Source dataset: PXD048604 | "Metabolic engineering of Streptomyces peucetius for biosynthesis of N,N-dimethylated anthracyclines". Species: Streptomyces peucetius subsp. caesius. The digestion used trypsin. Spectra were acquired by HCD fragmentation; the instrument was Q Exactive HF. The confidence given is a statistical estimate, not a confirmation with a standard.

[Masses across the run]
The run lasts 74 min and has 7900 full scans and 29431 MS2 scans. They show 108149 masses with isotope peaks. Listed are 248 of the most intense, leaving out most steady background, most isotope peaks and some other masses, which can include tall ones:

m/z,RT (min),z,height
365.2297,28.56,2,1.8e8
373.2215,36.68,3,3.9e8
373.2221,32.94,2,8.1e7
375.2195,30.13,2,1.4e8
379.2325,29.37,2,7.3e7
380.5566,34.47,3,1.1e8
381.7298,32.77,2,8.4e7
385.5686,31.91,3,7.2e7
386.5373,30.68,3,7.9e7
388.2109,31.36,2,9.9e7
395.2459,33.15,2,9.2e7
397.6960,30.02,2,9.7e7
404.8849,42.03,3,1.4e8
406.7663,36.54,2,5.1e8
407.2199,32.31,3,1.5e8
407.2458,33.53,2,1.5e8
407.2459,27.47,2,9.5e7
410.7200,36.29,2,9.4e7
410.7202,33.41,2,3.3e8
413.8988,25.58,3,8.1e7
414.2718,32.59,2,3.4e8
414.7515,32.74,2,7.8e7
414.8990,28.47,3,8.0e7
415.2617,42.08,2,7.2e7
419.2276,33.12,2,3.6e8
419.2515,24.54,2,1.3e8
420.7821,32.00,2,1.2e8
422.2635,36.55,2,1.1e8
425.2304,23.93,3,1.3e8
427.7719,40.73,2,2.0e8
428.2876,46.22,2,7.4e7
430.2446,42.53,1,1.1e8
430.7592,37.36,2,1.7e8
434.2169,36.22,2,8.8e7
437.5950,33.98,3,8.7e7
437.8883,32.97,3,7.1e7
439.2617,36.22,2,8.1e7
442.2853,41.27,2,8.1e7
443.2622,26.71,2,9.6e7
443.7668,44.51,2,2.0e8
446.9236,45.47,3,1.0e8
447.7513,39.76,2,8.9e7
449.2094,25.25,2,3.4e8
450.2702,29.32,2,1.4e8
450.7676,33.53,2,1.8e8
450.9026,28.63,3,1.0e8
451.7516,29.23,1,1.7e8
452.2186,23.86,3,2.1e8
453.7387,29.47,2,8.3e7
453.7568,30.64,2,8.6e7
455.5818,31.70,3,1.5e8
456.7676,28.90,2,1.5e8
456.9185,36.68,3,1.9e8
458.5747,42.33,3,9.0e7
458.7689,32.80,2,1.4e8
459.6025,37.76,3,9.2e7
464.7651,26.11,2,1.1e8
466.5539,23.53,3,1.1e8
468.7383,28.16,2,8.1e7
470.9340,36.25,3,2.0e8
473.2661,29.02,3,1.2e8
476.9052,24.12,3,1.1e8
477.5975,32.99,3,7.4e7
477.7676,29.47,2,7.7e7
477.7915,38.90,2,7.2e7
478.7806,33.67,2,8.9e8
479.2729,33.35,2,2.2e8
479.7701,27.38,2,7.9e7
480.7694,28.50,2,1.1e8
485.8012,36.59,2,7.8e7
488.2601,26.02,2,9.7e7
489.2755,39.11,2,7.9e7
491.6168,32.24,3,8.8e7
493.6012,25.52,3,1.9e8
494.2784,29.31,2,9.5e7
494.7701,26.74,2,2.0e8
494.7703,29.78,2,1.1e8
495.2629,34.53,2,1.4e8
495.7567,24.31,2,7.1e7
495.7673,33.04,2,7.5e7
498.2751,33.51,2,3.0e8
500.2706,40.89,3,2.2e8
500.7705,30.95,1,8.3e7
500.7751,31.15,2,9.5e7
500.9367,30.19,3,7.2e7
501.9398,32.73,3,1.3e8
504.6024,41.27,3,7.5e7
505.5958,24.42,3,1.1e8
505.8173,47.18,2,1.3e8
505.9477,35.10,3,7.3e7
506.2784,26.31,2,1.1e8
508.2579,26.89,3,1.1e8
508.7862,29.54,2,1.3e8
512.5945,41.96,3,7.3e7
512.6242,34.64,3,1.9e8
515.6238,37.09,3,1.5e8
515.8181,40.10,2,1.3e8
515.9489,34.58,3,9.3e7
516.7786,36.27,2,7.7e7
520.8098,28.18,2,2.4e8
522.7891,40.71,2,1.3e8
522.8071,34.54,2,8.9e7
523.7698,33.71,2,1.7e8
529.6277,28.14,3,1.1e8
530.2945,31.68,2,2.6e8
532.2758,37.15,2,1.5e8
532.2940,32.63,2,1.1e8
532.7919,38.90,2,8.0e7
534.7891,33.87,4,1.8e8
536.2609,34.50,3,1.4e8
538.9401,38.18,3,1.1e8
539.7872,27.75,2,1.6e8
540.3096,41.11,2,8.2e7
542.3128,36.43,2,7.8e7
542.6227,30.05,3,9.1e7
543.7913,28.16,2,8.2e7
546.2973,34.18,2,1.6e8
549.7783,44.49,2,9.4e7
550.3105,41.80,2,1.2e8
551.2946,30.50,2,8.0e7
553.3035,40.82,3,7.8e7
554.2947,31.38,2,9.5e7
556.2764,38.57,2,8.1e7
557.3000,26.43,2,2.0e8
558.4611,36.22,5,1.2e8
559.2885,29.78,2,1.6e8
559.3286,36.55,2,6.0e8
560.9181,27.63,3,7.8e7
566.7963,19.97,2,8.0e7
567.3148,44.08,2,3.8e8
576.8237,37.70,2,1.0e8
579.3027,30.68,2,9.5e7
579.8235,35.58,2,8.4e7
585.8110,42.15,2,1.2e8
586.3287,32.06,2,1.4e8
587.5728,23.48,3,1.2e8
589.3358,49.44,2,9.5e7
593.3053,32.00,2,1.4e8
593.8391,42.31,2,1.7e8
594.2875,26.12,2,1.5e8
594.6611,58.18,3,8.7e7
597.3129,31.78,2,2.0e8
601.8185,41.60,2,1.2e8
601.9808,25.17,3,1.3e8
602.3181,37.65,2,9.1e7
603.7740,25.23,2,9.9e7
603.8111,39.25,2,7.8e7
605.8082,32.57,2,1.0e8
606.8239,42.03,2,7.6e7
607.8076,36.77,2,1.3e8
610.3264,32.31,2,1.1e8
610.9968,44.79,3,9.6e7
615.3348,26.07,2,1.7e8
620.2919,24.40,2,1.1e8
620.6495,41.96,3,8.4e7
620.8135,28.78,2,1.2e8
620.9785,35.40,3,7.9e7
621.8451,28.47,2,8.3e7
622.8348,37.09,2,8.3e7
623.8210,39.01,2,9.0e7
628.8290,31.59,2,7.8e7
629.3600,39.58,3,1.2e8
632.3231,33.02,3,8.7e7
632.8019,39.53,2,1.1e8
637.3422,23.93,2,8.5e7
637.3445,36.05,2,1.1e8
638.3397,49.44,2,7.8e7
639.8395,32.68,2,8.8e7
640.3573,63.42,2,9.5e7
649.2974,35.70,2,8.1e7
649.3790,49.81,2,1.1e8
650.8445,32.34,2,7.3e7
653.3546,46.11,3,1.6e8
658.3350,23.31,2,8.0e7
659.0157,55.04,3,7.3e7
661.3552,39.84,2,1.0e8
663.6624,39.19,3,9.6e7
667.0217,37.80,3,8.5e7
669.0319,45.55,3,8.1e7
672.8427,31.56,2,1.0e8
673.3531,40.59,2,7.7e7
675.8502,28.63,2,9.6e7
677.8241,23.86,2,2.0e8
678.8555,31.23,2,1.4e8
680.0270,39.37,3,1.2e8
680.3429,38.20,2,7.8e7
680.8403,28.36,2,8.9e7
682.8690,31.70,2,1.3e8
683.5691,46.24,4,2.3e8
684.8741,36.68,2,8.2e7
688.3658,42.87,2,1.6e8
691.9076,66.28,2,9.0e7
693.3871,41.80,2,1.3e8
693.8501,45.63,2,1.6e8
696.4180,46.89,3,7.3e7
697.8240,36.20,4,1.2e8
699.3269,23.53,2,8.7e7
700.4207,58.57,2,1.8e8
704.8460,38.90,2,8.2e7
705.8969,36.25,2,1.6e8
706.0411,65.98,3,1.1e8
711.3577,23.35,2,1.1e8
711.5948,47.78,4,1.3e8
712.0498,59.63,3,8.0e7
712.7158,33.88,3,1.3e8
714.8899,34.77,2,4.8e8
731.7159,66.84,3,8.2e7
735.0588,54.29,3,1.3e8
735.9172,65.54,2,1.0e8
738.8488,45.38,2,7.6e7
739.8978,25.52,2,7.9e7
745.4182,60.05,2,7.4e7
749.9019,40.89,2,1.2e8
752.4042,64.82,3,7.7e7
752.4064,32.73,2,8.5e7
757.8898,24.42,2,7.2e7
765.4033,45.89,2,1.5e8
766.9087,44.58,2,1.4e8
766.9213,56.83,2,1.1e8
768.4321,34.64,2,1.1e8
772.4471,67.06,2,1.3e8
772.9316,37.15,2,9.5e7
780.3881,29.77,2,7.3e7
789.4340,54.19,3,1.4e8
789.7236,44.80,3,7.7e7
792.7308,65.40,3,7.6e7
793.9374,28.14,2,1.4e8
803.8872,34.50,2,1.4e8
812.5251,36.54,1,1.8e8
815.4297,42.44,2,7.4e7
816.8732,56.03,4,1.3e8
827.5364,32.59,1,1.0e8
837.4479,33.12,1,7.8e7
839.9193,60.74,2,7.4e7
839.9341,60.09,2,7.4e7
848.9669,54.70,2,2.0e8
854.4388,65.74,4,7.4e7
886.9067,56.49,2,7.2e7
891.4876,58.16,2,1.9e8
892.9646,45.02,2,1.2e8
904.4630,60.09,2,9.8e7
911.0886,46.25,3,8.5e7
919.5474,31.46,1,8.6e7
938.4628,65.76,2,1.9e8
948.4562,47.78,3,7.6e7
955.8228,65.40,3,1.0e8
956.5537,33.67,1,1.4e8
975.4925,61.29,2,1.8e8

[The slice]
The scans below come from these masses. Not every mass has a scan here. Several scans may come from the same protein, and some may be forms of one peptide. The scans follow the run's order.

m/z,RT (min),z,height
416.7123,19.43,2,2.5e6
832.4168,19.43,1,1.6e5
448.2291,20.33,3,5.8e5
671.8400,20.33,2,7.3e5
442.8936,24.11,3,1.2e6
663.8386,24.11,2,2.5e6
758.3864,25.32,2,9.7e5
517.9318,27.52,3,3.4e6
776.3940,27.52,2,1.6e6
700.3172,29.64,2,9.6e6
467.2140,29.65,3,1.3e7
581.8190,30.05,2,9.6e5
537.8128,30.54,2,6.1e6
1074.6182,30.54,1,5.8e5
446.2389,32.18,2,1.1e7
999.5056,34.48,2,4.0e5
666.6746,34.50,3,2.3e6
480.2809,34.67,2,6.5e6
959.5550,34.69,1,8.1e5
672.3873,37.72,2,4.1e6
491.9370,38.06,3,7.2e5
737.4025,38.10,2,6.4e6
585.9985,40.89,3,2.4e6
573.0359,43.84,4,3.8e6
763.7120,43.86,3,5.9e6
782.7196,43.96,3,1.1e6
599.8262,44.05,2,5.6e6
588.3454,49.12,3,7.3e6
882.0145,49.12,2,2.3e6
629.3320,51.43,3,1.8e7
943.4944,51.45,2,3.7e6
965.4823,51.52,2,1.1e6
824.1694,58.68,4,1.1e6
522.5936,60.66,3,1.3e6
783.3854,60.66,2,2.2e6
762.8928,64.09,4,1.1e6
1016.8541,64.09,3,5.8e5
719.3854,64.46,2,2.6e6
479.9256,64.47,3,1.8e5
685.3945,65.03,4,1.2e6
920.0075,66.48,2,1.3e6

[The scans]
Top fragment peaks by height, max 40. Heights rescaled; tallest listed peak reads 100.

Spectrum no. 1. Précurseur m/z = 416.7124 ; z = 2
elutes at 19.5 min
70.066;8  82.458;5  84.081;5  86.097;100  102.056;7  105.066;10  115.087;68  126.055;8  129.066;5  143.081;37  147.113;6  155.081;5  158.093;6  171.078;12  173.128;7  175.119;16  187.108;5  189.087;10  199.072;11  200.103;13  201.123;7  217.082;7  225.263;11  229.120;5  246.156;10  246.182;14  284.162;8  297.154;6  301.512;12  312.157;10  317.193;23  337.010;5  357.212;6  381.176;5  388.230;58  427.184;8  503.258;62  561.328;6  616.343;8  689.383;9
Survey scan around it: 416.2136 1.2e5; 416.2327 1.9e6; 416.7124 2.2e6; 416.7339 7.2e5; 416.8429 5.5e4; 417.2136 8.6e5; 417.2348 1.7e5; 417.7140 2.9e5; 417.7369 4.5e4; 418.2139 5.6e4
Best match: ESIDAAAR, probability 0.99
Explained peaks:
ion	m/z
y1 +R	175.119
y2 +A	246.156
y3 +A	317.193
y4 +A	388.230
y5 +D	503.258
y6 +I	616.343
b2 +ES	217.082
y1-NH3	158.093
b2-H2O	199.072
b3-H2O	312.157
b4-H2O	427.184
a1	102.056
a2	189.087
int. AA-CO	115.087
int. AA	143.081
int. SI-CO	173.128
int. SI	201.123
int. ID	229.120
imm(L/I)	86.097

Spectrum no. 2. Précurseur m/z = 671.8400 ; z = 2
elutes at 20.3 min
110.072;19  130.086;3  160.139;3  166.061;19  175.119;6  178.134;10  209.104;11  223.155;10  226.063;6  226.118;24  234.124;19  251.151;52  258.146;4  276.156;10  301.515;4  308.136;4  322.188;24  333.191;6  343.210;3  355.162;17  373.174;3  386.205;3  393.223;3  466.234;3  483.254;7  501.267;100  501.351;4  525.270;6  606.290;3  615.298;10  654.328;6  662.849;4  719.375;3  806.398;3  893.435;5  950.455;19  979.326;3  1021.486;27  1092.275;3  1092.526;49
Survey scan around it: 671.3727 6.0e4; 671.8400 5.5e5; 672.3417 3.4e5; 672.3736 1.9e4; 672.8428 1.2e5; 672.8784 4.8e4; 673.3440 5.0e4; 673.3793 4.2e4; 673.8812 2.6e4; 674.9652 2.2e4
Best match: LHAAGSSSLGEGTR, probability 0.99
Explained peaks:
ion	m/z
y1 +R	175.119
y3 +GT	333.191
y7	719.375
y8 +S	806.398
y9 +S	893.435
y10 +G	950.455
y11 +A	1021.486
y12 +A	1092.526
y13++ +H	615.298
b2 +LH	251.151
b3 +A	322.188
b4 +A	393.223
a2	223.155
int. HA	209.104
int. SLG	258.146
imm(H)	110.072

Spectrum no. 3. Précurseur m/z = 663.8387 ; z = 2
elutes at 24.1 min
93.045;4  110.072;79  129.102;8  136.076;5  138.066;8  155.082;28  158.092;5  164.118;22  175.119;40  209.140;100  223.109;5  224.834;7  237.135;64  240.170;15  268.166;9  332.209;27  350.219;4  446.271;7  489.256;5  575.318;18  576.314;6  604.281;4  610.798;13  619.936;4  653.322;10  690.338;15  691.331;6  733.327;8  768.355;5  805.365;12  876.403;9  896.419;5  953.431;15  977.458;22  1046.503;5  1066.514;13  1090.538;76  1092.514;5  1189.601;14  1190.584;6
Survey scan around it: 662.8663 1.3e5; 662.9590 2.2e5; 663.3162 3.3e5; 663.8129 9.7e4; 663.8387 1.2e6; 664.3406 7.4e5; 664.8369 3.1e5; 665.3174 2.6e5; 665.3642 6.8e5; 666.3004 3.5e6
Best match: HVLTADDEATVR, probability 0.99
Explained peaks:
ion	m/z
y1 +R	175.119
y4 +ATV	446.271
y5 +E	575.318
y6 +D	690.338
y7 +D	805.365
y8 +A	876.403
y9 +T	977.458
y10 +L	1090.538
y11 +V	1189.601
b2 +HV	237.135
b3 +L	350.219
y1-NH3	158.092
b3-H2O	332.209
a2	209.140
imm(H)	110.072

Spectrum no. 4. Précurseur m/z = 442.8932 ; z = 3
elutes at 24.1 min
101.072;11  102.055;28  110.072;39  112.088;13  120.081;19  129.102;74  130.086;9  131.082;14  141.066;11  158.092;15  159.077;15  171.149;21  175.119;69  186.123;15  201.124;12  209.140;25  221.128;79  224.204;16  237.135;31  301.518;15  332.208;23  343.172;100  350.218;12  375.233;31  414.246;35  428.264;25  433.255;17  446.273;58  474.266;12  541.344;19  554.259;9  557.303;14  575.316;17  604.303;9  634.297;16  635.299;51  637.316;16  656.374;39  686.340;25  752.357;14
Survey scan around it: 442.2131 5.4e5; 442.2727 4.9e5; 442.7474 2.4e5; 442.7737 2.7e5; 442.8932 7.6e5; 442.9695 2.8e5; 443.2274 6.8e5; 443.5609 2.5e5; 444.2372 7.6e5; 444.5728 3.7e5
Same neutral mass as scan 3, at another charge and at about the same time. The peaks in common include that scan's b2, b3, y1, y4 and y5.
Best match: HVLTADDEATVR, probability 0.99
Explained peaks:
ion	m/z
y1 +R	175.119
y3 +TV	375.233
y4 +A	446.273
y5 +E	575.316
b2 +HV	237.135
b3 +L	350.218
b7	752.357
y1-NH3	158.092
y4-H2O	428.264
y5-H2O	557.303
b3-H2O	332.208
b4-H2O	433.255
a2	209.140
imm(E)	102.055
imm(H)	110.072
imm(R-NH3)	112.088

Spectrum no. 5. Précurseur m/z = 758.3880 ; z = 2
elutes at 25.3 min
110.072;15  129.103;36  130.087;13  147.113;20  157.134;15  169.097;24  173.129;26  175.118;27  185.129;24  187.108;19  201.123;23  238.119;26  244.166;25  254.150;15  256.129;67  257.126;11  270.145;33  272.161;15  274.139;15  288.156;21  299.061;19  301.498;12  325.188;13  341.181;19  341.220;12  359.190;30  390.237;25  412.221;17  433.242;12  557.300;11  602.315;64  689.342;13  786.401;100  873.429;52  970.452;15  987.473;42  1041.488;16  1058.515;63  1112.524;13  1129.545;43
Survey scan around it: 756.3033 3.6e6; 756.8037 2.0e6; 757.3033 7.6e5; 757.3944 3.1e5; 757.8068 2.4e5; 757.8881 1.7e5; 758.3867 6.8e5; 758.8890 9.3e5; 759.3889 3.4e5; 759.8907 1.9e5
Best match: VSSLAANSPSPDATAK, probability 0.99
Explained peaks:
ion	m/z
y1 +K	147.113
y4 +ATA	390.237
y6 +PD	602.315
y7 +S	689.342
y8 +P	786.401
y9 +S	873.429
y10 +N	987.473
y11 +A	1058.515
y12 +A	1129.545
b2 +VS	187.108
b3 +S	274.139
y1-H2O	129.103
y1-NH3	130.087
y2-NH3	201.123
y10-NH3	970.452
y11-NH3	1041.488
y12-NH3	1112.524
b2-H2O	169.097
b3-H2O	256.129
int. LA-CO	157.134
int. LA	185.129
int. SLA-H2O	254.150
int. AAN	257.126
int. SSL-H2O	270.145
int. SLA	272.161
int. SSL	288.156
int. SSLA	359.190

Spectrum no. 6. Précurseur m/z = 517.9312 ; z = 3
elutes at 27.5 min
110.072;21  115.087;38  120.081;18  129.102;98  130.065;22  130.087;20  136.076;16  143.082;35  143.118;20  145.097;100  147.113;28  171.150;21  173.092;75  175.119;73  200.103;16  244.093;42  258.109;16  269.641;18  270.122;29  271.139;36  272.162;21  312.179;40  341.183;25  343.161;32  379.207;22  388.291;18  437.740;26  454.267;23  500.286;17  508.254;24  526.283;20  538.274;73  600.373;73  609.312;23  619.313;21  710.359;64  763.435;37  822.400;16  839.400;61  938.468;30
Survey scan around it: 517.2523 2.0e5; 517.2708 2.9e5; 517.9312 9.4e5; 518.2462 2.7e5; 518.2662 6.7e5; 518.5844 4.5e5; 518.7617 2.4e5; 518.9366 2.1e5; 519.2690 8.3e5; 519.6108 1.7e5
Best match: TAVVDQVETAPEHR, probability 0.99
Explained peaks:
ion	m/z
y1 +R	175.119
y2 +H	312.179
y4 +PE	538.274
y4++	269.641
y5 +A	609.312
y6 +T	710.359
y7 +E	839.400
y8 +V	938.468
b2 +TA	173.092
b3 +V	272.162
a2	145.097
int. DQ	244.093
int. VDQ	343.161
imm(H)	110.072

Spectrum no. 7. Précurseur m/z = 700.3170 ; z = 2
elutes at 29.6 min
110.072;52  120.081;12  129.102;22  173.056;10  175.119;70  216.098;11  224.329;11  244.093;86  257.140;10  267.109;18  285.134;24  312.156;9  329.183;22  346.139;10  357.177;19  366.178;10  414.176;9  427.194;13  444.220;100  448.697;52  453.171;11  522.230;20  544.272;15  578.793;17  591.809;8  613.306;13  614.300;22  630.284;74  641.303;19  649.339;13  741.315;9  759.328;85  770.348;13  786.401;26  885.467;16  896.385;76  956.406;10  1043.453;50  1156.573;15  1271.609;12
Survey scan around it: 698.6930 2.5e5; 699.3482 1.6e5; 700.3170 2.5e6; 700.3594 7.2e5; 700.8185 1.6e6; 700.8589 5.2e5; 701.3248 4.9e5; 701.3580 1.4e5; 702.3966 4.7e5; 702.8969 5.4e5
Best match: GDALFHEGEPGDR, probability 0.99
Explained peaks:
ion	m/z
y1 +R	175.119
y4 +PGD	444.220
y6 +GE	630.284
y7 +E	759.328
y8 +H	896.385
y8++	448.697
y9 +F	1043.453
y9++	522.230
b2 +GD	173.056
b3 +A	244.093
b4 +L	357.177
b6 +FH	641.303
b7 +E	770.348
b9 +GE	956.406
y4-NH3	427.194
y7-H2O	741.315
a3	216.098
a4	329.183
a6	613.306
int. FH-CO	257.140
int. HE	267.109
int. FH	285.134
int. FHE	414.176
int. HEGE	453.171
imm(H)	110.072
imm(F)	120.081

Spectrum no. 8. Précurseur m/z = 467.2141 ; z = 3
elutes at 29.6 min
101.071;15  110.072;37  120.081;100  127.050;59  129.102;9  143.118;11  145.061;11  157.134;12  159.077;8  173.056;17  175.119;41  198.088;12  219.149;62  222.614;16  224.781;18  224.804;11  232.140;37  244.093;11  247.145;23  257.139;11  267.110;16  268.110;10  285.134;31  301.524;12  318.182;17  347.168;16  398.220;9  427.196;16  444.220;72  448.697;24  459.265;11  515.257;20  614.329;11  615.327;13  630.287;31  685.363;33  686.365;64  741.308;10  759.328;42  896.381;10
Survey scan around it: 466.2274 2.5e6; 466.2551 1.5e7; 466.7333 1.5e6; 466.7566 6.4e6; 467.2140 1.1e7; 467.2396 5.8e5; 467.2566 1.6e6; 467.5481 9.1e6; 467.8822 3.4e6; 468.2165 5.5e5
The same neutral mass as scan 7, in a different charge state and at about the same time. Recurring here: scan 7's b2, b3, y1, y4, y6, y7, y8 and y8++.
Best match: GDALFHEGEPGDR, probability 0.99
Explained peaks:
ion	m/z
y1 +R	175.119
y3 +GD	347.168
y4 +P	444.220
y4++	222.614
y6 +GE	630.287
y7 +E	759.328
y8 +H	896.381
y8++	448.697
b2 +GD	173.056
b3 +A	244.093
y4-NH3	427.196
a2	145.061
int. FH-CO	257.139
int. HE	267.110
int. FH	285.134
int. LFH	398.220
imm(H)	110.072
imm(F)	120.081

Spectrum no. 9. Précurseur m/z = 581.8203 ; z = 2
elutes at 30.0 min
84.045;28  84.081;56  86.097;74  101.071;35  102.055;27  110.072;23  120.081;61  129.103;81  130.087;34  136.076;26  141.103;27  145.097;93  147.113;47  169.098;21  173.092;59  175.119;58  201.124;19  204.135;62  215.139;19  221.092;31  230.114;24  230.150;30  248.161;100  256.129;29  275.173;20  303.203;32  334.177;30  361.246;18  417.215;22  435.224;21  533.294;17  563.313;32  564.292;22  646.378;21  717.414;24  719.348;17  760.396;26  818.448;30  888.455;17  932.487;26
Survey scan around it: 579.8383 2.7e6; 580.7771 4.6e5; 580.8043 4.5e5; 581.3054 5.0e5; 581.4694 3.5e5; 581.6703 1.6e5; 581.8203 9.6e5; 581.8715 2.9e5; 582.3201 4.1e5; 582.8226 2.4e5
Best match: TATATALTE(cam)VK, probability 0.45; alternatively something unlisted, probability 0.55
Explained peaks:
ion	m/z
y1 +K	147.113
y4 +TE(cam)V	533.294
y5 +L	646.378
y6 +A	717.414
b2 +TA	173.092
y1-H2O	129.103
y1-NH3	130.087
b3-H2O	256.129
a2	145.097
imm(K-NH3)	84.081
imm(L/I)	86.097

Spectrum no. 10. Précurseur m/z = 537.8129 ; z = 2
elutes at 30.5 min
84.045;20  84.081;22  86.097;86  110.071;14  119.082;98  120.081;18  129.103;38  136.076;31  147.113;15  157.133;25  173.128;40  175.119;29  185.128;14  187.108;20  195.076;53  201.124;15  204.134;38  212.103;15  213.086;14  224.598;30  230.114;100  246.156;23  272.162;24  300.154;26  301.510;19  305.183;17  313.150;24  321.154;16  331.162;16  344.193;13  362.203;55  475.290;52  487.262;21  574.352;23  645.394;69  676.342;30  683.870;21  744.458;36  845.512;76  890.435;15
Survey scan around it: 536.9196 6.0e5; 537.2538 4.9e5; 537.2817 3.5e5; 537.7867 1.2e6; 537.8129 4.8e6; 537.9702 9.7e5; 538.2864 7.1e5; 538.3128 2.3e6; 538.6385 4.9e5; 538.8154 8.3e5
Best match: TQTVAVLGTGK, probability 0.99
Explained peaks:
ion	m/z
y1 +K	147.113
y2 +G	204.134
y3 +T	305.183
y4 +G	362.203
y5 +L	475.290
y6 +V	574.352
y7 +A	645.394
y8 +V	744.458
y9 +T	845.512
b2 +TQ	230.114
b3 +T	331.162
y1-H2O	129.103
y2-NH3	187.108
y4-H2O	344.193
b2-H2O	212.103
b2-NH3	213.086
b3-H2O	313.150
int. TV-CO	173.128
int. TV	201.124
int. TVA	272.162
imm(Q-NH3)	84.045
imm(K-NH3)	84.081
imm(L/I)	86.097

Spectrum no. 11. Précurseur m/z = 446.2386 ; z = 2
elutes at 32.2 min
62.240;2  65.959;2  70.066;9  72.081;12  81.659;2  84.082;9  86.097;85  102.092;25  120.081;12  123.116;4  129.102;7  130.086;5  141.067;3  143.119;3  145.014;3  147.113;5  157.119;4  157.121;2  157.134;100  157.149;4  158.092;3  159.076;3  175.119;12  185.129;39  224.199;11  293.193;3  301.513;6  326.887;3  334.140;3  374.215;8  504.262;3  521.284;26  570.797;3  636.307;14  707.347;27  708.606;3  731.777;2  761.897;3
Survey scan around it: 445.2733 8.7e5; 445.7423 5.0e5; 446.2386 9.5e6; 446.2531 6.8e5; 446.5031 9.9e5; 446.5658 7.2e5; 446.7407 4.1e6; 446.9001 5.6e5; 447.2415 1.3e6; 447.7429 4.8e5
Best match: ALADFAQR, probability 0.99
Explained peaks:
ion	m/z
y1 +R	175.119
y3 +AQ	374.215
y4 +F	521.284
y5 +D	636.307
y6 +A	707.347
b2 +AL	185.129
y1-NH3	158.092
y4-NH3	504.262
a2	157.134
int. ADF	334.140
imm(L/I)	86.097
imm(F)	120.081

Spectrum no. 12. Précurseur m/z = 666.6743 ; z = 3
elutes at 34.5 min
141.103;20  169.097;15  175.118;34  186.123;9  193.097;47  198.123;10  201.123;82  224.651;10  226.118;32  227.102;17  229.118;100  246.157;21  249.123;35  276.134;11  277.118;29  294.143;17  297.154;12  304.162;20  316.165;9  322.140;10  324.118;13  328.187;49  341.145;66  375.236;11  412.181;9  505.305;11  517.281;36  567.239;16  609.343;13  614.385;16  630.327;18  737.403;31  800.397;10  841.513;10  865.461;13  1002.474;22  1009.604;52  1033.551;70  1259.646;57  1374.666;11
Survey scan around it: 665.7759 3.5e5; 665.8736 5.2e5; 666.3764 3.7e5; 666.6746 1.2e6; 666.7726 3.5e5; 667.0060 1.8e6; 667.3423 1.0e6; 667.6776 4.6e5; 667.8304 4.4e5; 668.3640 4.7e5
Best match: DLVAPQDPEPAQAGPHSLR, probability 0.99
Explained peaks:
ion	m/z
y1 +R	175.118
y3 +SL	375.236
y5 +PH	609.343
y7 +AG	737.403
y8 +Q	865.461
y10 +PA	1033.551
y10++	517.281
y12 +PE	1259.646
y12++	630.327
y13 +D	1374.666
y15++ +PQ	800.397
b2 +DL	229.118
b3 +V	328.187
a2	201.123
int. AP-CO	141.103
int. AP	169.097
int. PQ-CO	198.123
int. PQ	226.118
int. PE	227.102
int. APQ	297.154
int. PQD	341.145
int. APQD	412.181
int. PQDPE	567.239

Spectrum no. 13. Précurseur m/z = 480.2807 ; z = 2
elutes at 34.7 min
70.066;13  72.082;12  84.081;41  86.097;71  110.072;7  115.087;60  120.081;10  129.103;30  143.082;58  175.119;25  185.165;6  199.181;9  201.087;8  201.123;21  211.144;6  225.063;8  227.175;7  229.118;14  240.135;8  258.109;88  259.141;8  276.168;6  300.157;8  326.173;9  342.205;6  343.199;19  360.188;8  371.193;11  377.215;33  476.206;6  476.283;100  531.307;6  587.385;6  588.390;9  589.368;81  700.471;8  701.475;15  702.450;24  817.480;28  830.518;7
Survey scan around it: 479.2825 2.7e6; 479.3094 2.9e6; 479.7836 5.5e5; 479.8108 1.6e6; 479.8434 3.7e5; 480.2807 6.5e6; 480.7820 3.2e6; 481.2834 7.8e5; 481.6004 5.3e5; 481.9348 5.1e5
Best match: AADLLVTTR, probability 0.99
Explained peaks:
ion	m/z
y1 +R	175.119
y2 +T	276.168
y3 +T	377.215
y4 +V	476.283
y5 +L	589.368
y6 +L	702.450
y7 +D	817.480
b2 +AA	143.082
b3 +D	258.109
b4 +L	371.193
y2-NH3	259.141
y3-NH3	360.188
a2	115.087
a4	343.199
int. LL-CO	199.181
int. VT	201.123
int. LL	227.175
int. DL	229.118
int. ADL	300.157
int. DLL	342.205
imm(V)	72.082
imm(L/I)	86.097

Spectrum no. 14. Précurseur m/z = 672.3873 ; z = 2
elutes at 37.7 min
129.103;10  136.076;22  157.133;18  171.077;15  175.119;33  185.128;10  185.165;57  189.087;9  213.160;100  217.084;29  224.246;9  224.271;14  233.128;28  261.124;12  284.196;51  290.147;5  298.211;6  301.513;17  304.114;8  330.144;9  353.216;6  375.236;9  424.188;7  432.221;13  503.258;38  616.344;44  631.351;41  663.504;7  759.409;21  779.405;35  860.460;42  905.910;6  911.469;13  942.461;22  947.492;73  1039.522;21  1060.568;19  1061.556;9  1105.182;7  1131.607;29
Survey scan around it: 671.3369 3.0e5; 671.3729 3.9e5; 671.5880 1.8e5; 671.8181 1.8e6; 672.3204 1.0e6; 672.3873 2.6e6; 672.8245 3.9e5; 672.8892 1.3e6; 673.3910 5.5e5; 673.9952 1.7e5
Best match: VLALSTQGQASLR, probability 0.99
Explained peaks:
ion	m/z
y1 +R	175.119
y3 +SL	375.236
y6 +GQA	631.351
y7 +Q	759.409
y8 +T	860.460
y9 +S	947.492
y10 +L	1060.568
y11 +A	1131.607
b2 +VL	213.160
b3 +A	284.196
a2	185.165
int. LA-CO	157.133
int. ST-H2O	171.077
int. LA	185.128
int. ST	189.087
int. LAL	298.211
Probably mixed in: TDSPYYLAAADR (2+), giving y2 290.147, b3 304.114, y4 432.221, y5 503.258, y6 616.344, y7 779.405, y8 942.461, y9 1039.522

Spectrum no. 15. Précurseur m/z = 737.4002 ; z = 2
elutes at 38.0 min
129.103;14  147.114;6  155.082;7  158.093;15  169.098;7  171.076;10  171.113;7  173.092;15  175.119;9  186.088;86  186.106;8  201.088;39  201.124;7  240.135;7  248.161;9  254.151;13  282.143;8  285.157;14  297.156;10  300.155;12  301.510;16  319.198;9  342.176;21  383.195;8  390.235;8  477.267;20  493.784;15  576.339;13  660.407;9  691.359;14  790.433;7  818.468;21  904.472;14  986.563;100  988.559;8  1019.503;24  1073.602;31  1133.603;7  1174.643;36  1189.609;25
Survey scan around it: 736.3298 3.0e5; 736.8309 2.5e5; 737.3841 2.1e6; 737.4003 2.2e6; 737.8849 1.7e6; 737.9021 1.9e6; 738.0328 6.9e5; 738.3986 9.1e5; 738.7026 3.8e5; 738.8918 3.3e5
Best match: EAVTSPAGTTISAIR, probability 0.99
Explained peaks:
ion	m/z
y1 +R	175.119
y6	660.407
y8 +GT	818.468
y10 +PA	986.563
y10++	493.784
y11 +S	1073.602
y12 +T	1174.643
b2 +EA	201.088
b3 +V	300.155
y1-NH3	158.093
b3-H2O	282.143
b4-H2O	383.195
a2	173.092
int. PA	169.098
int. AV	171.113
int. VT	201.124

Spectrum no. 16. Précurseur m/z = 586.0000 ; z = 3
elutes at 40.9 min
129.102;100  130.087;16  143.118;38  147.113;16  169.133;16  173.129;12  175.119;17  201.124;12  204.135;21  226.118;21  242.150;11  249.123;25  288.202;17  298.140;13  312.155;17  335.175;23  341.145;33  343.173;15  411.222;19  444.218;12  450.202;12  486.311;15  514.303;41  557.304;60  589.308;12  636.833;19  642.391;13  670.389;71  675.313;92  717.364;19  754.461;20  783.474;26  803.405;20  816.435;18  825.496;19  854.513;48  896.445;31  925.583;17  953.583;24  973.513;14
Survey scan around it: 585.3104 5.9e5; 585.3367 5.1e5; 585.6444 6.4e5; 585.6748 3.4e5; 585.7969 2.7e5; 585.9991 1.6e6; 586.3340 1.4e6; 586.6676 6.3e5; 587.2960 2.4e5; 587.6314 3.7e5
Best match: RADTLILAVKPQDMGK, probability 0.99
Explained peaks:
ion	m/z
y1 +K	147.113
y2 +G	204.135
y3 +M	335.175
y4 +D	450.202
y6 +PQ	675.313
y7 +K	803.405
y9 +AV	973.513
b3 +RAD	343.173
b4 +T	444.218
b5 +L	557.304
b6 +I	670.389
b7 +L	783.474
b8 +A	854.513
b9 +V	953.583
y1-H2O	129.102
y1-NH3	130.087
a6	642.391
a9	925.583
int. PQ	226.118
int. PQD	341.145

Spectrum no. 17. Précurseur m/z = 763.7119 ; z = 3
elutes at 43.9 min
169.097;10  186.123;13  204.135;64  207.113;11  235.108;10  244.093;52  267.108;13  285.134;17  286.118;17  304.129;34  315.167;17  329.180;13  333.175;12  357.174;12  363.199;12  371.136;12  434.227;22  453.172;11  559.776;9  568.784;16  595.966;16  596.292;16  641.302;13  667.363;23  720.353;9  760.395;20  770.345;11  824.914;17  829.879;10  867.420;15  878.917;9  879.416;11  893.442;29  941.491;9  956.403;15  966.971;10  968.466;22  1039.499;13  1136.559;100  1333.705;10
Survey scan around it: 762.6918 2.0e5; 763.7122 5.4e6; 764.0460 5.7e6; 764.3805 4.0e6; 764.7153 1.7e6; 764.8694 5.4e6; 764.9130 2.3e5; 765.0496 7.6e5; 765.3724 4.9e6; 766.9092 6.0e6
Compared with scan 8, this peptide measures about 889.49 Da heavier. Shared peaks include scan 8's b3. Shifted by that mass, divided by the ion's charge: scan 8's y4 to 1333.705 (y12 here), y4++ to 667.363 (y12++ here), y8++ to 893.442 (y16++ here).
Best match: GDALFHEGEPGDRLYVVTEGK, probability 0.99
Explained peaks:
ion	m/z
y2 +GK	204.135
y3 +E	333.175
y4 +T	434.227
y12	1333.705
y12++	667.363
y14++ +GE	760.395
y15++ +E	824.914
y16++ +H	893.442
y17++ +F	966.971
b3 +GDA	244.093
b4 +L	357.174
b6 +FH	641.302
b7 +E	770.345
b9 +GE	956.403
b16++	878.917
y2-H2O	186.123
y3-H2O	315.167
a4	329.180
int. HE	267.108
int. FH	285.134
int. HEGE	453.172
b16++ isotope	879.416

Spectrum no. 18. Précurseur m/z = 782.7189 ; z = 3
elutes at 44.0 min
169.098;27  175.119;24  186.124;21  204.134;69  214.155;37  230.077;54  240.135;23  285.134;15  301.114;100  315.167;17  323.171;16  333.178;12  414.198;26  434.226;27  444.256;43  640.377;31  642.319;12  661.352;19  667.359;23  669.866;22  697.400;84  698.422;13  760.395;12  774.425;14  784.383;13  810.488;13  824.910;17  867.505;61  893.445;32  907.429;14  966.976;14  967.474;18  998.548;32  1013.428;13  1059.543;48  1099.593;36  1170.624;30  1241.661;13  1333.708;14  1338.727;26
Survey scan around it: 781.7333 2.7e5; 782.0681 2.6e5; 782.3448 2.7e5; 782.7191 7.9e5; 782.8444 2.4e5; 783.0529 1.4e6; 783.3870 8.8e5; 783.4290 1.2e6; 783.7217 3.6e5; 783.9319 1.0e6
Relative to scan 17, this peptide measures about 57.02 Da heavier. Recurring here: scan 17's y3, y4, y12, y12++, y14++, y15++, y16++ and y17++. Moved by the same mass, divided by the ion's charge: scan 17's b3 to 301.114, b4 to 414.198, b9 to 1013.428, b16++ to 907.429.
Best match: (cam)-GDALFHEGEPGDRLYVVTEGK, probability 0.70; alternatively something unlisted, probability 0.30
Explained peaks:
ion	m/z
y2 +GK	204.134
y3 +E	333.178
y4 +T	434.226
y12	1333.708
y12++	667.359
y14++ +GE	760.395
y15++ +E	824.910
y16++ +H	893.445
y17++ +F	966.976
b2 +(cam)-GD	230.077
b3 +A	301.114
b4 +L	414.198
b9	1013.428
b16++	907.429
y2-H2O	186.124
y3-H2O	315.167
y17++ isotope	967.474

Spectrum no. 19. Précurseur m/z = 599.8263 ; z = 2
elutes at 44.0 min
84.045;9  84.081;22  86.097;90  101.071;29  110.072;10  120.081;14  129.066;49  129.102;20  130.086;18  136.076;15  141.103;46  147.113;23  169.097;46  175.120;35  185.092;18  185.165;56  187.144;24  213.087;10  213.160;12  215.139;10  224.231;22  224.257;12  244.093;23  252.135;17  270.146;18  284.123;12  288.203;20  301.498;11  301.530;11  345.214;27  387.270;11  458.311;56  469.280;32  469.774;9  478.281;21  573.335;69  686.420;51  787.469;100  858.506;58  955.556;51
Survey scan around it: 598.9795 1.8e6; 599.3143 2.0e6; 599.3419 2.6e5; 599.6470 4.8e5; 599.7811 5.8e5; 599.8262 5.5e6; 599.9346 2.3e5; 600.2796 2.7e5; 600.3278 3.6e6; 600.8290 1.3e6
Best match: GADPATIDAVLR, probability 0.99
Explained peaks:
ion	m/z
y1 +R	175.120
y2 +L	288.203
y3 +V	387.270
y4 +A	458.311
y5 +D	573.335
y6 +I	686.420
y7 +T	787.469
y8 +A	858.506
y9 +P	955.556
y9++	478.281
b2 +GA	129.066
b3 +D	244.093
y9-H2O++	469.280
y9-NH3++	469.774
a2	101.071
int. PA-CO	141.103
int. PA	169.097
int. DP-CO	185.092
int. VL-CO	185.165
int. TI-CO	187.144
int. DP	213.087
int. VL	213.160
int. TI	215.139
int. PAT-H2O	252.135
int. PAT	270.146
int. ADP	284.123
imm(L/I)	86.097

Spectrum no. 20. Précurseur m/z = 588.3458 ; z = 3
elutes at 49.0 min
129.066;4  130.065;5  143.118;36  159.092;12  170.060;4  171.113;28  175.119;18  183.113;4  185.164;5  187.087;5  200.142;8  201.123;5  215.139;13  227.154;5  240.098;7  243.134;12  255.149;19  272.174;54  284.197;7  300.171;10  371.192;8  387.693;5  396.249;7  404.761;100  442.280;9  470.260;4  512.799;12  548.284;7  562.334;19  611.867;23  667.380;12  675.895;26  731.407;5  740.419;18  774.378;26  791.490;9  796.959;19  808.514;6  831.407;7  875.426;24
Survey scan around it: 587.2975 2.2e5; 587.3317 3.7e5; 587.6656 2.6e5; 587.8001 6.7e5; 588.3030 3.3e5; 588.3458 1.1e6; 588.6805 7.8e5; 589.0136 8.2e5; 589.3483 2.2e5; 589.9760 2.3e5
Best match: AVLEQVVTDPLRPVAR, probability 0.99
Explained peaks:
ion	m/z
y1 +R	175.119
y4 +PVA	442.280
y7 +PLR	808.514
y7++	404.761
y9++ +TD	512.799
y10++ +V	562.334
y11++ +V	611.867
y12++ +Q	675.895
y13++ +E	740.419
y14++ +L	796.959
b2 +AV	171.113
b3 +L	284.197
y7-NH3	791.490
y7-NH3++	396.249
y12-NH3++	667.380
y13-H2O++	731.407
a2	143.118
int. VT-H2O	183.113
int. VT	201.123
int. LE-CO	215.139
int. LE	243.134
int. LEQ	371.192
int. VLEQ	470.260

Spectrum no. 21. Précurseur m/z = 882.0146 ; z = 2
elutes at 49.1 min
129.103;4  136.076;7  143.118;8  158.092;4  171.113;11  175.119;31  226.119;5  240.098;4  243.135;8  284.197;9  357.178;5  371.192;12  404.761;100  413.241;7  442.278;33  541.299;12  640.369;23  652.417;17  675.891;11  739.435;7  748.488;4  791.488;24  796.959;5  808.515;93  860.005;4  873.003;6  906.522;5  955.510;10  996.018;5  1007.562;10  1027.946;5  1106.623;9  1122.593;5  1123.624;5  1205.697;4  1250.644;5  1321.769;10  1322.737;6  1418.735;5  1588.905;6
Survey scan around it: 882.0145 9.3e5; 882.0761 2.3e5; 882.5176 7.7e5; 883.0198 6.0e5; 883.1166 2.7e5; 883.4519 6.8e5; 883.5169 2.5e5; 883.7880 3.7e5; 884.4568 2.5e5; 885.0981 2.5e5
Same neutral mass as scan 20, in a different charge state and at about the same time. The peaks in common include that scan's b2, b3, y1, y4, y7, y12++ and y14++.
Best match: AVLEQVVTDPLRPVAR, probability 0.99
Explained peaks:
ion	m/z
y1 +R	175.119
y4 +PVA	442.278
y7 +PLR	808.515
y12++	675.891
y14++ +LE	796.959
b2 +AV	171.113
b3 +L	284.197
b4 +E	413.241
b5 +Q	541.299
b6 +V	640.369
b7 +V	739.435
b9 +TD	955.510
b15	1588.905
y1-NH3	158.092
y7-NH3	791.488
y8-NH3	906.522
y9-NH3	1007.562
y10-NH3	1106.623
y11-NH3	1205.697
a2	143.118
parent-H2O++	873.003
int. LE	243.135
int. EQV	357.178
int. LEQ	371.192

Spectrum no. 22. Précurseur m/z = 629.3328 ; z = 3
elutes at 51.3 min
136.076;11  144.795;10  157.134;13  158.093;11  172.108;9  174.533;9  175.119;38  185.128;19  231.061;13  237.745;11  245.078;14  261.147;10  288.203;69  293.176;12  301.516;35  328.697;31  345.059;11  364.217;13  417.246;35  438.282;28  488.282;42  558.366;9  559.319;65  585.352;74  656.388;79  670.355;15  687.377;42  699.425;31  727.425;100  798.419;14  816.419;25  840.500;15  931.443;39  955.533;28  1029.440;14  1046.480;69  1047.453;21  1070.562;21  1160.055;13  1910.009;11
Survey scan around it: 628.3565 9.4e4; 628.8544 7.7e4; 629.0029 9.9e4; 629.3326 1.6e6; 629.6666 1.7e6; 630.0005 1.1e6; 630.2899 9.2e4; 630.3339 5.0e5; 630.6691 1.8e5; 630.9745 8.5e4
Best match: RAPLFAALDDEQAAELR, probability 0.99
Explained peaks:
ion	m/z
y1 +R	175.119
y2 +L	288.203
y3 +E	417.246
y4 +A	488.282
y5 +A	559.319
y6 +Q	687.377
y7 +E	816.419
y8 +D	931.443
y9 +D	1046.480
b4	438.282
b5 +F	585.352
b5++	293.176
b6 +A	656.388
b6++	328.697
b7 +A	727.425
b7++	364.217
b8 +L	840.500
b9 +D	955.533
b10 +D	1070.562
y1-NH3	158.093
y6-NH3	670.355
y9-NH3	1029.440
a7	699.425
int. AL-CO	157.134
int. AL	185.128
int. DD	231.061
int. DE	245.078

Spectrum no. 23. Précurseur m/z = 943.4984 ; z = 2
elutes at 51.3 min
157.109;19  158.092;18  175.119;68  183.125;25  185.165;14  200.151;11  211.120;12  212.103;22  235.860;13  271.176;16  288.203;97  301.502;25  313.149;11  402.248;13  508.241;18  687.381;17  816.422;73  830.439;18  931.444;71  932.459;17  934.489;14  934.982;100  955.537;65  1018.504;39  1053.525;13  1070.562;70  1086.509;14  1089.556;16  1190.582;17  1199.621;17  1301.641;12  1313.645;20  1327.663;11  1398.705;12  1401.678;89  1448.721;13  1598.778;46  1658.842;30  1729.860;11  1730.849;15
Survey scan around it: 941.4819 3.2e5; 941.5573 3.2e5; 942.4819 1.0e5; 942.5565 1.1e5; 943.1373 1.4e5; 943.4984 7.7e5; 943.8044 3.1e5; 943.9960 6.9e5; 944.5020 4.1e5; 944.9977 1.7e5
The same neutral mass as scan 22, at another charge and at about the same time. Shared peaks include scan 22's b9, b10, y1, y2, y6, y7 and y8.
Best match: RAPLFAALDDEQAAELR, probability 0.99
Explained peaks:
ion	m/z
y1 +R	175.119
y2 +L	288.203
y6	687.381
y7 +E	816.422
y8 +D	931.444
y12	1301.641
y13 +F	1448.721
y15 +PL	1658.842
y16 +A	1729.860
b9	955.537
b10 +D	1070.562
b11 +E	1199.621
b12 +Q	1327.663
b13 +A	1398.705
b15 +AE	1598.778
y1-H2O	157.109
y1-NH3	158.092
y2-NH3	271.176
b2-NH3	211.120
b10-NH3	1053.525
a2	200.151
parent-H2O++	934.489
parent-NH3++	934.982
y16 isotope	1730.849

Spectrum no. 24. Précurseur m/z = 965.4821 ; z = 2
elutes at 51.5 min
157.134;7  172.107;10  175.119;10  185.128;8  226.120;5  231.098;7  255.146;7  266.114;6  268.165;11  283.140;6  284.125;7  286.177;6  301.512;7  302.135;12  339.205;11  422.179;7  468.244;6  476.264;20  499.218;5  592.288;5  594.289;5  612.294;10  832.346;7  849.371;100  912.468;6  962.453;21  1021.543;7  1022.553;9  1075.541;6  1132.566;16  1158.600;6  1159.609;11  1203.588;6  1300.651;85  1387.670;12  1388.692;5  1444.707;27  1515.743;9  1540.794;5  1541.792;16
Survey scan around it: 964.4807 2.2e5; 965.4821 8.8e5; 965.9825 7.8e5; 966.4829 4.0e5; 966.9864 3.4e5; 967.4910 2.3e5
Best match: ALTEAGSPAGLIPC(cam)GLSC(cam)R, probability 0.99
Explained peaks:
ion	m/z
y1 +R	175.119
y3 +SC(cam)	422.179
y5 +GL	592.288
y7 +PC(cam)	849.371
y8 +I	962.453
y9 +L	1075.541
y10 +G	1132.566
y11 +A	1203.588
y12 +P	1300.651
y13 +S	1387.670
y14 +G	1444.707
y15 +A	1515.743
b2 +AL	185.128
b3 +T	286.177
y7-NH3	832.346
b3-H2O	268.165
b5-H2O	468.244
b7-H2O	612.294
a2	157.134
int. PAG	226.120
int. TE	231.098
int. TEA-H2O	284.125
int. TEA	302.135
int. PAGL	339.205

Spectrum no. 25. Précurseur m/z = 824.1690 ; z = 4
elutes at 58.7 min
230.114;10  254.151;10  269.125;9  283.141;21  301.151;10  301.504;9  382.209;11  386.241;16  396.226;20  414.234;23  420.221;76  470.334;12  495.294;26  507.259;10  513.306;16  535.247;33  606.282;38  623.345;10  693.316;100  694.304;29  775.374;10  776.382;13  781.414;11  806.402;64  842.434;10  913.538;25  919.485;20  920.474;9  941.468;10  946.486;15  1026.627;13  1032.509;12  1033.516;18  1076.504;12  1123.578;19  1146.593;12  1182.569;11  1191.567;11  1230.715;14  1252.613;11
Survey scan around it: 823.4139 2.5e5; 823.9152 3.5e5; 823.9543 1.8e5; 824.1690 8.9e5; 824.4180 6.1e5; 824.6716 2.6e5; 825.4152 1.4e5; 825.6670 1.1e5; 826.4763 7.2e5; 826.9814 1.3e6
Best match: AGTALVGAASIGTAGTLAYEHQEGFILSADGSTR via the M+1 peak, probability 0.90
Explained peaks:
ion	m/z
y4	420.221
y5 +D	535.247
y6 +A	606.282
y7 +S	693.316
y8 +L	806.402
y9 +I	919.485
y11 +GF	1123.578
y12 +E	1252.613
y20++	1076.504
y22+++ +TA	775.374
b3 +AGT	230.114
b4 +A	301.151
b5 +L	414.234
b6 +V	513.306
y23-NH3++	1182.569
b4-H2O	283.141
b5-H2O	396.226
b6-H2O	495.294
b8-H2O	623.345
b10-H2O	781.414
a5	386.241

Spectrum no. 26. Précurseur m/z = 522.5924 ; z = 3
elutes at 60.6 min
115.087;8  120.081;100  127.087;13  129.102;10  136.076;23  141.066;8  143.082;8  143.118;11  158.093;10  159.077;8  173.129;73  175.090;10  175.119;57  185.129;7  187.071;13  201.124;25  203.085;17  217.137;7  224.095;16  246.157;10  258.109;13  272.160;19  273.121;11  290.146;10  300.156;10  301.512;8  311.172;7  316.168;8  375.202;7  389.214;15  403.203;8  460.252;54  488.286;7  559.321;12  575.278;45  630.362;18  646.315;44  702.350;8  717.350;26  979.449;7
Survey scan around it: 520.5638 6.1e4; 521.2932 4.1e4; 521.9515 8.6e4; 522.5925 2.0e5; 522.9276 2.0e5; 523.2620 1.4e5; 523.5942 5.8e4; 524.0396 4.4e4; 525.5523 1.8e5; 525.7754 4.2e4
Best match: TVAMLADFAADAVDR, probability 0.99
Explained peaks:
ion	m/z
y1 +R	175.119
y2 +D	290.146
y3 +V	389.214
y4 +A	460.252
y5 +D	575.278
y6 +A	646.315
y7 +A	717.350
y9 +DF	979.449
b2 +TV	201.124
b3 +A	272.160
b4 +M	403.203
b7 +LAD	702.350
y1-NH3	158.093
y2-NH3	273.121
a2	173.129
int. AA-CO	115.087
int. AA	143.082
int. AD-CO	159.077
int. AM-CO	175.090
int. LA	185.129
int. AD	187.071
int. AM	203.085
int. AAD	258.109
int. LAD	300.156
int. AML	316.168
imm(F)	120.081

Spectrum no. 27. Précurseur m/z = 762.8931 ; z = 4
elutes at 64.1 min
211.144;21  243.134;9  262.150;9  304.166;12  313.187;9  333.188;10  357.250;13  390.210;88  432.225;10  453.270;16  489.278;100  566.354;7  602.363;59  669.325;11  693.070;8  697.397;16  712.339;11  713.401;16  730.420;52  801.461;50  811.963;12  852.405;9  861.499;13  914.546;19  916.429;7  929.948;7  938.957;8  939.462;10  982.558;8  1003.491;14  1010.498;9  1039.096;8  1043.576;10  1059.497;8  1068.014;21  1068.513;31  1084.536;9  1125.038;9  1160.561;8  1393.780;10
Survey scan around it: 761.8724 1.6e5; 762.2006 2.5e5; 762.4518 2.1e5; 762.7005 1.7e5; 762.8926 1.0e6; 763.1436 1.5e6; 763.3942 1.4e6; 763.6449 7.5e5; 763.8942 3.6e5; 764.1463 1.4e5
Best match: FGVQSEEGIHVVHDLTQEELAQLVGASR, probability 0.90
Explained peaks:
ion	m/z
y2 +SR	262.150
y3 +A	333.188
y4 +G	390.210
y5 +V	489.278
y6 +L	602.363
y7 +Q	730.420
y8 +A	801.461
y9 +L	914.546
y10 +E	1043.576
b3 +FGV	304.166
b4 +Q	432.225
b17++	938.957
b18++ +E	1003.491
b18+++	669.325
b19++ +E	1068.014
b19+++	712.339
y7-NH3	713.401
b19-NH3++	1059.497
int. EL	243.134
int. LAQ	313.187
b17++ isotope	939.462
b19++ isotope	1068.513

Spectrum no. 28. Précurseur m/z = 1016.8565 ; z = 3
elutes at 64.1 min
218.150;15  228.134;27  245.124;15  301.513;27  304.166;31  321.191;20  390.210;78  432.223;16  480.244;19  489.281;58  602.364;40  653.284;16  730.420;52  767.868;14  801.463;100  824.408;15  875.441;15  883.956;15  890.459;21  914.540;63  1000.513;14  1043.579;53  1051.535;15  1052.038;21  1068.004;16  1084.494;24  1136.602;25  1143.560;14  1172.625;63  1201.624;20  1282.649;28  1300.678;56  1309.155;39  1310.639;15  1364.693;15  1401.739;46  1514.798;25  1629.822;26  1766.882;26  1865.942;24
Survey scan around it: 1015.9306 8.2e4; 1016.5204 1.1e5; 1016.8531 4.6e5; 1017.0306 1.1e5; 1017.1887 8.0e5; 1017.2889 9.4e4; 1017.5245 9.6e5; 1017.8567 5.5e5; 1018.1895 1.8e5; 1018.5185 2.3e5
The same neutral mass as scan 27, at another charge and at about the same time. The peaks in common include that scan's b19++, y4, y5, y6, y7, y8, y9 and y10.
Best match: FGVQSEEGIHVVHDLTQEELAQLVGASR, probability 0.99
Explained peaks:
ion	m/z
y4	390.210
y5 +V	489.281
y6 +L	602.364
y7 +Q	730.420
y8 +A	801.463
y9 +L	914.540
y10 +E	1043.579
y11 +E	1172.625
y12 +Q	1300.678
y13 +T	1401.739
y14 +L	1514.798
y15 +D	1629.822
y16 +H	1766.882
y16++	883.956
y17 +V	1865.942
y19++ +HV	1051.535
y21++ +GI	1136.602
y24++ +SEE	1309.155
b3 +FGV	304.166
b4 +Q	432.223
b10	1084.494
b12 +VV	1282.649
b14++ +HD	767.868
b15++ +L	824.408
b19++	1068.004
y2-NH3	245.124
y16-NH3++	875.441
y25-NH3++	1364.693
int. VQ	228.134
y19++ isotope	1052.038

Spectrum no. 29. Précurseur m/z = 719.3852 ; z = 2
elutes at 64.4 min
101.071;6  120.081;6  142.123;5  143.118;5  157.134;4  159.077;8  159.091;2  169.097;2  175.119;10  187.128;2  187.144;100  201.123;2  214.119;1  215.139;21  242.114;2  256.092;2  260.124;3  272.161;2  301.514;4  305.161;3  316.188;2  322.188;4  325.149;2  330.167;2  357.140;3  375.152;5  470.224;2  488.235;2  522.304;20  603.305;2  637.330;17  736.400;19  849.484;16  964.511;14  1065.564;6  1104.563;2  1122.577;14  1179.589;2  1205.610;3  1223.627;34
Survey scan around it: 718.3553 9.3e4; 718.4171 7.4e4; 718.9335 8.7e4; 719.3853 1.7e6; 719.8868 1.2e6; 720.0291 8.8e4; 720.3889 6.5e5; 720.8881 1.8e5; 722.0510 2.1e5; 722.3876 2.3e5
Best match: TITGTDLVDSIFR, probability 0.99
Explained peaks:
ion	m/z
y1 +R	175.119
y2 +F	322.188
y4 +SI	522.304
y5 +D	637.330
y6 +V	736.400
y7 +L	849.484
y8 +D	964.511
y9 +T	1065.564
y10 +G	1122.577
y11 +T	1223.627
b2 +TI	215.139
b3 +T	316.188
y2-NH3	305.161
y10-H2O	1104.563
y11-H2O	1205.610
a2	187.144
int. TG	159.077
int. SI	201.123
int. TGT-H2O	242.114
int. TGT	260.124
int. ITG	272.161
int. TDL	330.167
int. TGTD	375.152
imm(F)	120.081

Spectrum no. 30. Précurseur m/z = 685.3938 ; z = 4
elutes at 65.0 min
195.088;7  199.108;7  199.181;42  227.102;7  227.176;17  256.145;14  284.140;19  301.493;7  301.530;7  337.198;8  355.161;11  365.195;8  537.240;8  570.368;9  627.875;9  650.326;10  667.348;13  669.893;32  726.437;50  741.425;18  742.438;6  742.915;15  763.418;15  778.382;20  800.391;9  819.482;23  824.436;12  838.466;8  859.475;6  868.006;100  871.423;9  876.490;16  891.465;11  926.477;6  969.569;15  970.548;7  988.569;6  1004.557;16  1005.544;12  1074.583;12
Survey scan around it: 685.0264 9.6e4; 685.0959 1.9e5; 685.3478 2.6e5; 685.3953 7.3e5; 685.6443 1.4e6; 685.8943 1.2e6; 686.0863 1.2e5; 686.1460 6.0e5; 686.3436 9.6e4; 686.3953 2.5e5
Best match: LLGLGHGDLQPWLNVRPEVATALLR, probability 0.90
Explained peaks:
ion	m/z
y9	969.569
y12++ +NVR	669.893
y13++ +L	726.437
y14++ +W	819.482
y15++ +P	868.006
y17++ +LQ	988.569
y19++ +GD	1074.583
b2 +LL	227.176
b8	763.418
b9 +L	876.490
b10 +Q	1004.557
y15-NH3++	859.475
a2	199.181
int. GH	195.088
int. PE-CO	199.108
int. PE	227.102
int. PW-CO	256.145
int. PW	284.140
int. GLGH	365.195

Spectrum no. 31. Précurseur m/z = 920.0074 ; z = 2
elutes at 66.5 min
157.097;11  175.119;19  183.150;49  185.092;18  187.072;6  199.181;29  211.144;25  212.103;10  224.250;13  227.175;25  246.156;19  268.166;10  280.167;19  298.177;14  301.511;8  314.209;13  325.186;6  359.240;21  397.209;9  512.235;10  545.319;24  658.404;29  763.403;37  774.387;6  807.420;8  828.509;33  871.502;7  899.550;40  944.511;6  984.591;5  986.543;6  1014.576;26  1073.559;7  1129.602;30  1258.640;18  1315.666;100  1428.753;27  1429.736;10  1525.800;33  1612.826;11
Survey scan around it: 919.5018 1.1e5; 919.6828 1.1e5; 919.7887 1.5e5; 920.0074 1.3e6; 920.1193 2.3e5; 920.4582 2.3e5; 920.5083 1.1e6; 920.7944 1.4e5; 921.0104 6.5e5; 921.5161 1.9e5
Best match: LLSPLGEDDAGILWLAR, probability 0.99
Explained peaks:
ion	m/z
y1 +R	175.119
y2 +A	246.156
y3 +L	359.240
y4 +W	545.319
y5 +L	658.404
y7 +GI	828.509
y8 +A	899.550
y9 +D	1014.576
y10 +D	1129.602
y11 +E	1258.640
y12 +G	1315.666
y13 +L	1428.753
y14 +P	1525.800
y14++	763.403
y15 +S	1612.826
b2 +LL	227.175
b3 +S	314.209
b8-H2O	807.420
a2	199.181
int. SP-CO	157.097
int. PL-CO	183.150
int. SP	185.092
int. GE	187.072
int. PL	211.144
int. PLG	268.166
int. LSP-H2O	280.167
int. LSP	298.177
int. PLGE	397.209
int. PLGED	512.235

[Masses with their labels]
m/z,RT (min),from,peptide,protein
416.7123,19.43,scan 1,ESIDAAAR,-
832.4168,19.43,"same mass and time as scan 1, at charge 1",ESIDAAAR,-
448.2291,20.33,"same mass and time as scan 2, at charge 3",LHAAGSSSLGEGTR,-
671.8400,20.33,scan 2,LHAAGSSSLGEGTR,-
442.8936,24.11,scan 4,HVLTADDEATVR,GNAT family N-acetyltransferase (A0ABY6IBI6)
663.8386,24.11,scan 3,HVLTADDEATVR,GNAT family N-acetyltransferase (A0ABY6IBI6)
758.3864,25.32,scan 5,VSSLAANSPSPDATAK,-
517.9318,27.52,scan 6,TAVVDQVETAPEHR,GNAT family N-acetyltransferase (A0ABY6IBI6)
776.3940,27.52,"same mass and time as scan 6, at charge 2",TAVVDQVETAPEHR,GNAT family N-acetyltransferase (A0ABY6IBI6)
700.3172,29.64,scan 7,GDALFHEGEPGDR,Crp/Fnr family transcriptional regulator (A0ABY6I947)
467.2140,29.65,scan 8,GDALFHEGEPGDR,Crp/Fnr family transcriptional regulator (A0ABY6I947)
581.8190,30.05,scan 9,TATATALTE(cam)VK (only a guess),"Crp/Fnr family transcriptional regulator (A0ABY6I947), if the peptide is right"
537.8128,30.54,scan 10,TQTVAVLGTGK,proC
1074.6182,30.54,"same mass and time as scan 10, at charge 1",TQTVAVLGTGK,proC
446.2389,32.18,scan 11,ALADFAQR,Crp/Fnr family transcriptional regulator (A0ABY6I947)
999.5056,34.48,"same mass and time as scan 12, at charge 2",DLVAPQDPEPAQAGPHSLR,-
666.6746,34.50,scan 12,DLVAPQDPEPAQAGPHSLR,-
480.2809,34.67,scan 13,AADLLVTTR,proC
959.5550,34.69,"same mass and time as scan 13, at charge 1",AADLLVTTR,proC
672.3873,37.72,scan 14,VLALSTQGQASLR,-
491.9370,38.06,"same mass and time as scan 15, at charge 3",EAVTSPAGTTISAIR,proC
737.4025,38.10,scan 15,EAVTSPAGTTISAIR,proC
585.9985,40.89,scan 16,RADTLILAVKPQDMGK,proC
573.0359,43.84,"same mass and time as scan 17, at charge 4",GDALFHEGEPGDRLYVVTEGK,Crp/Fnr family transcriptional regulator (A0ABY6I947)
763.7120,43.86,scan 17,GDALFHEGEPGDRLYVVTEGK,Crp/Fnr family transcriptional regulator (A0ABY6I947)
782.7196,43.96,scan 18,(cam)-GDALFHEGEPGDRLYVVTEGK (uncertain),"Crp/Fnr family transcriptional regulator (A0ABY6I947), if the peptide is right"
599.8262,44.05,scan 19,GADPATIDAVLR,3-hydroxyacyl-CoA dehydrogenase (A0ABY6I9E0)
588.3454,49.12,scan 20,AVLEQVVTDPLRPVAR,-
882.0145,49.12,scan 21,AVLEQVVTDPLRPVAR,-
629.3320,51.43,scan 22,RAPLFAALDDEQAAELR,Crp/Fnr family transcriptional regulator (A0ABY6I947)
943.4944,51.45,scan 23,RAPLFAALDDEQAAELR,Crp/Fnr family transcriptional regulator (A0ABY6I947)
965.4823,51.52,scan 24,ALTEAGSPAGLIPC(cam)GLSC(cam)R,-
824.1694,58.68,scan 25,AGTALVGAASIGTAGTLAYEHQEGFILSADGSTR via the M+1 peak,-
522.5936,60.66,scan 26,TVAMLADFAADAVDR,3-hydroxyacyl-CoA dehydrogenase (A0ABY6I9E0)
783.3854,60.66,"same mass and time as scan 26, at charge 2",TVAMLADFAADAVDR,3-hydroxyacyl-CoA dehydrogenase (A0ABY6I9E0)
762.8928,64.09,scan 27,FGVQSEEGIHVVHDLTQEELAQLVGASR,Crp/Fnr family transcriptional regulator (A0ABY6I947)
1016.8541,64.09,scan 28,FGVQSEEGIHVVHDLTQEELAQLVGASR,Crp/Fnr family transcriptional regulator (A0ABY6I947)
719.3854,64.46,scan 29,TITGTDLVDSIFR,-
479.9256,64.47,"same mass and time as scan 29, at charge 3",TITGTDLVDSIFR,-
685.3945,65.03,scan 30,LLGLGHGDLQPWLNVRPEVATALLR,Crp/Fnr family transcriptional regulator (A0ABY6I947)
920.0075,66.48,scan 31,LLSPLGEDDAGILWLAR,-

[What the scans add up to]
- Scans 3, 4 and 6: 2 peptides of GNAT family N-acetyltransferase (OGH68_24725, A0ABY6IBI6). These scans cover residues 46-57 and 145-158 of its 215 residues.
- Scans 7, 8, 11, 17, 22, 23, 27, 28 and 30: 6 peptides of Crp/Fnr family transcriptional regulator (OGH68_20050, A0ABY6I947). These scans cover residues 7-23, 34-54, 101-125, 161-188 and 194-201 of its 224 residues. Scans 9 and 18 may belong here too.
- Scans 10, 13, 15 and 16: 4 peptides of Pyrroline-5-carboxylate reductase (proC, A0ABY6ID31). These scans cover residues 2-12, 28-36, 61-76 and 225-239 of its 269 residues.
- Scans 19 and 26: 2 peptides of 3-hydroxyacyl-CoA dehydrogenase (OGH68_18865, A0ABY6I9E0). These scans cover residues 218-229 and 428-442 of its 511 residues.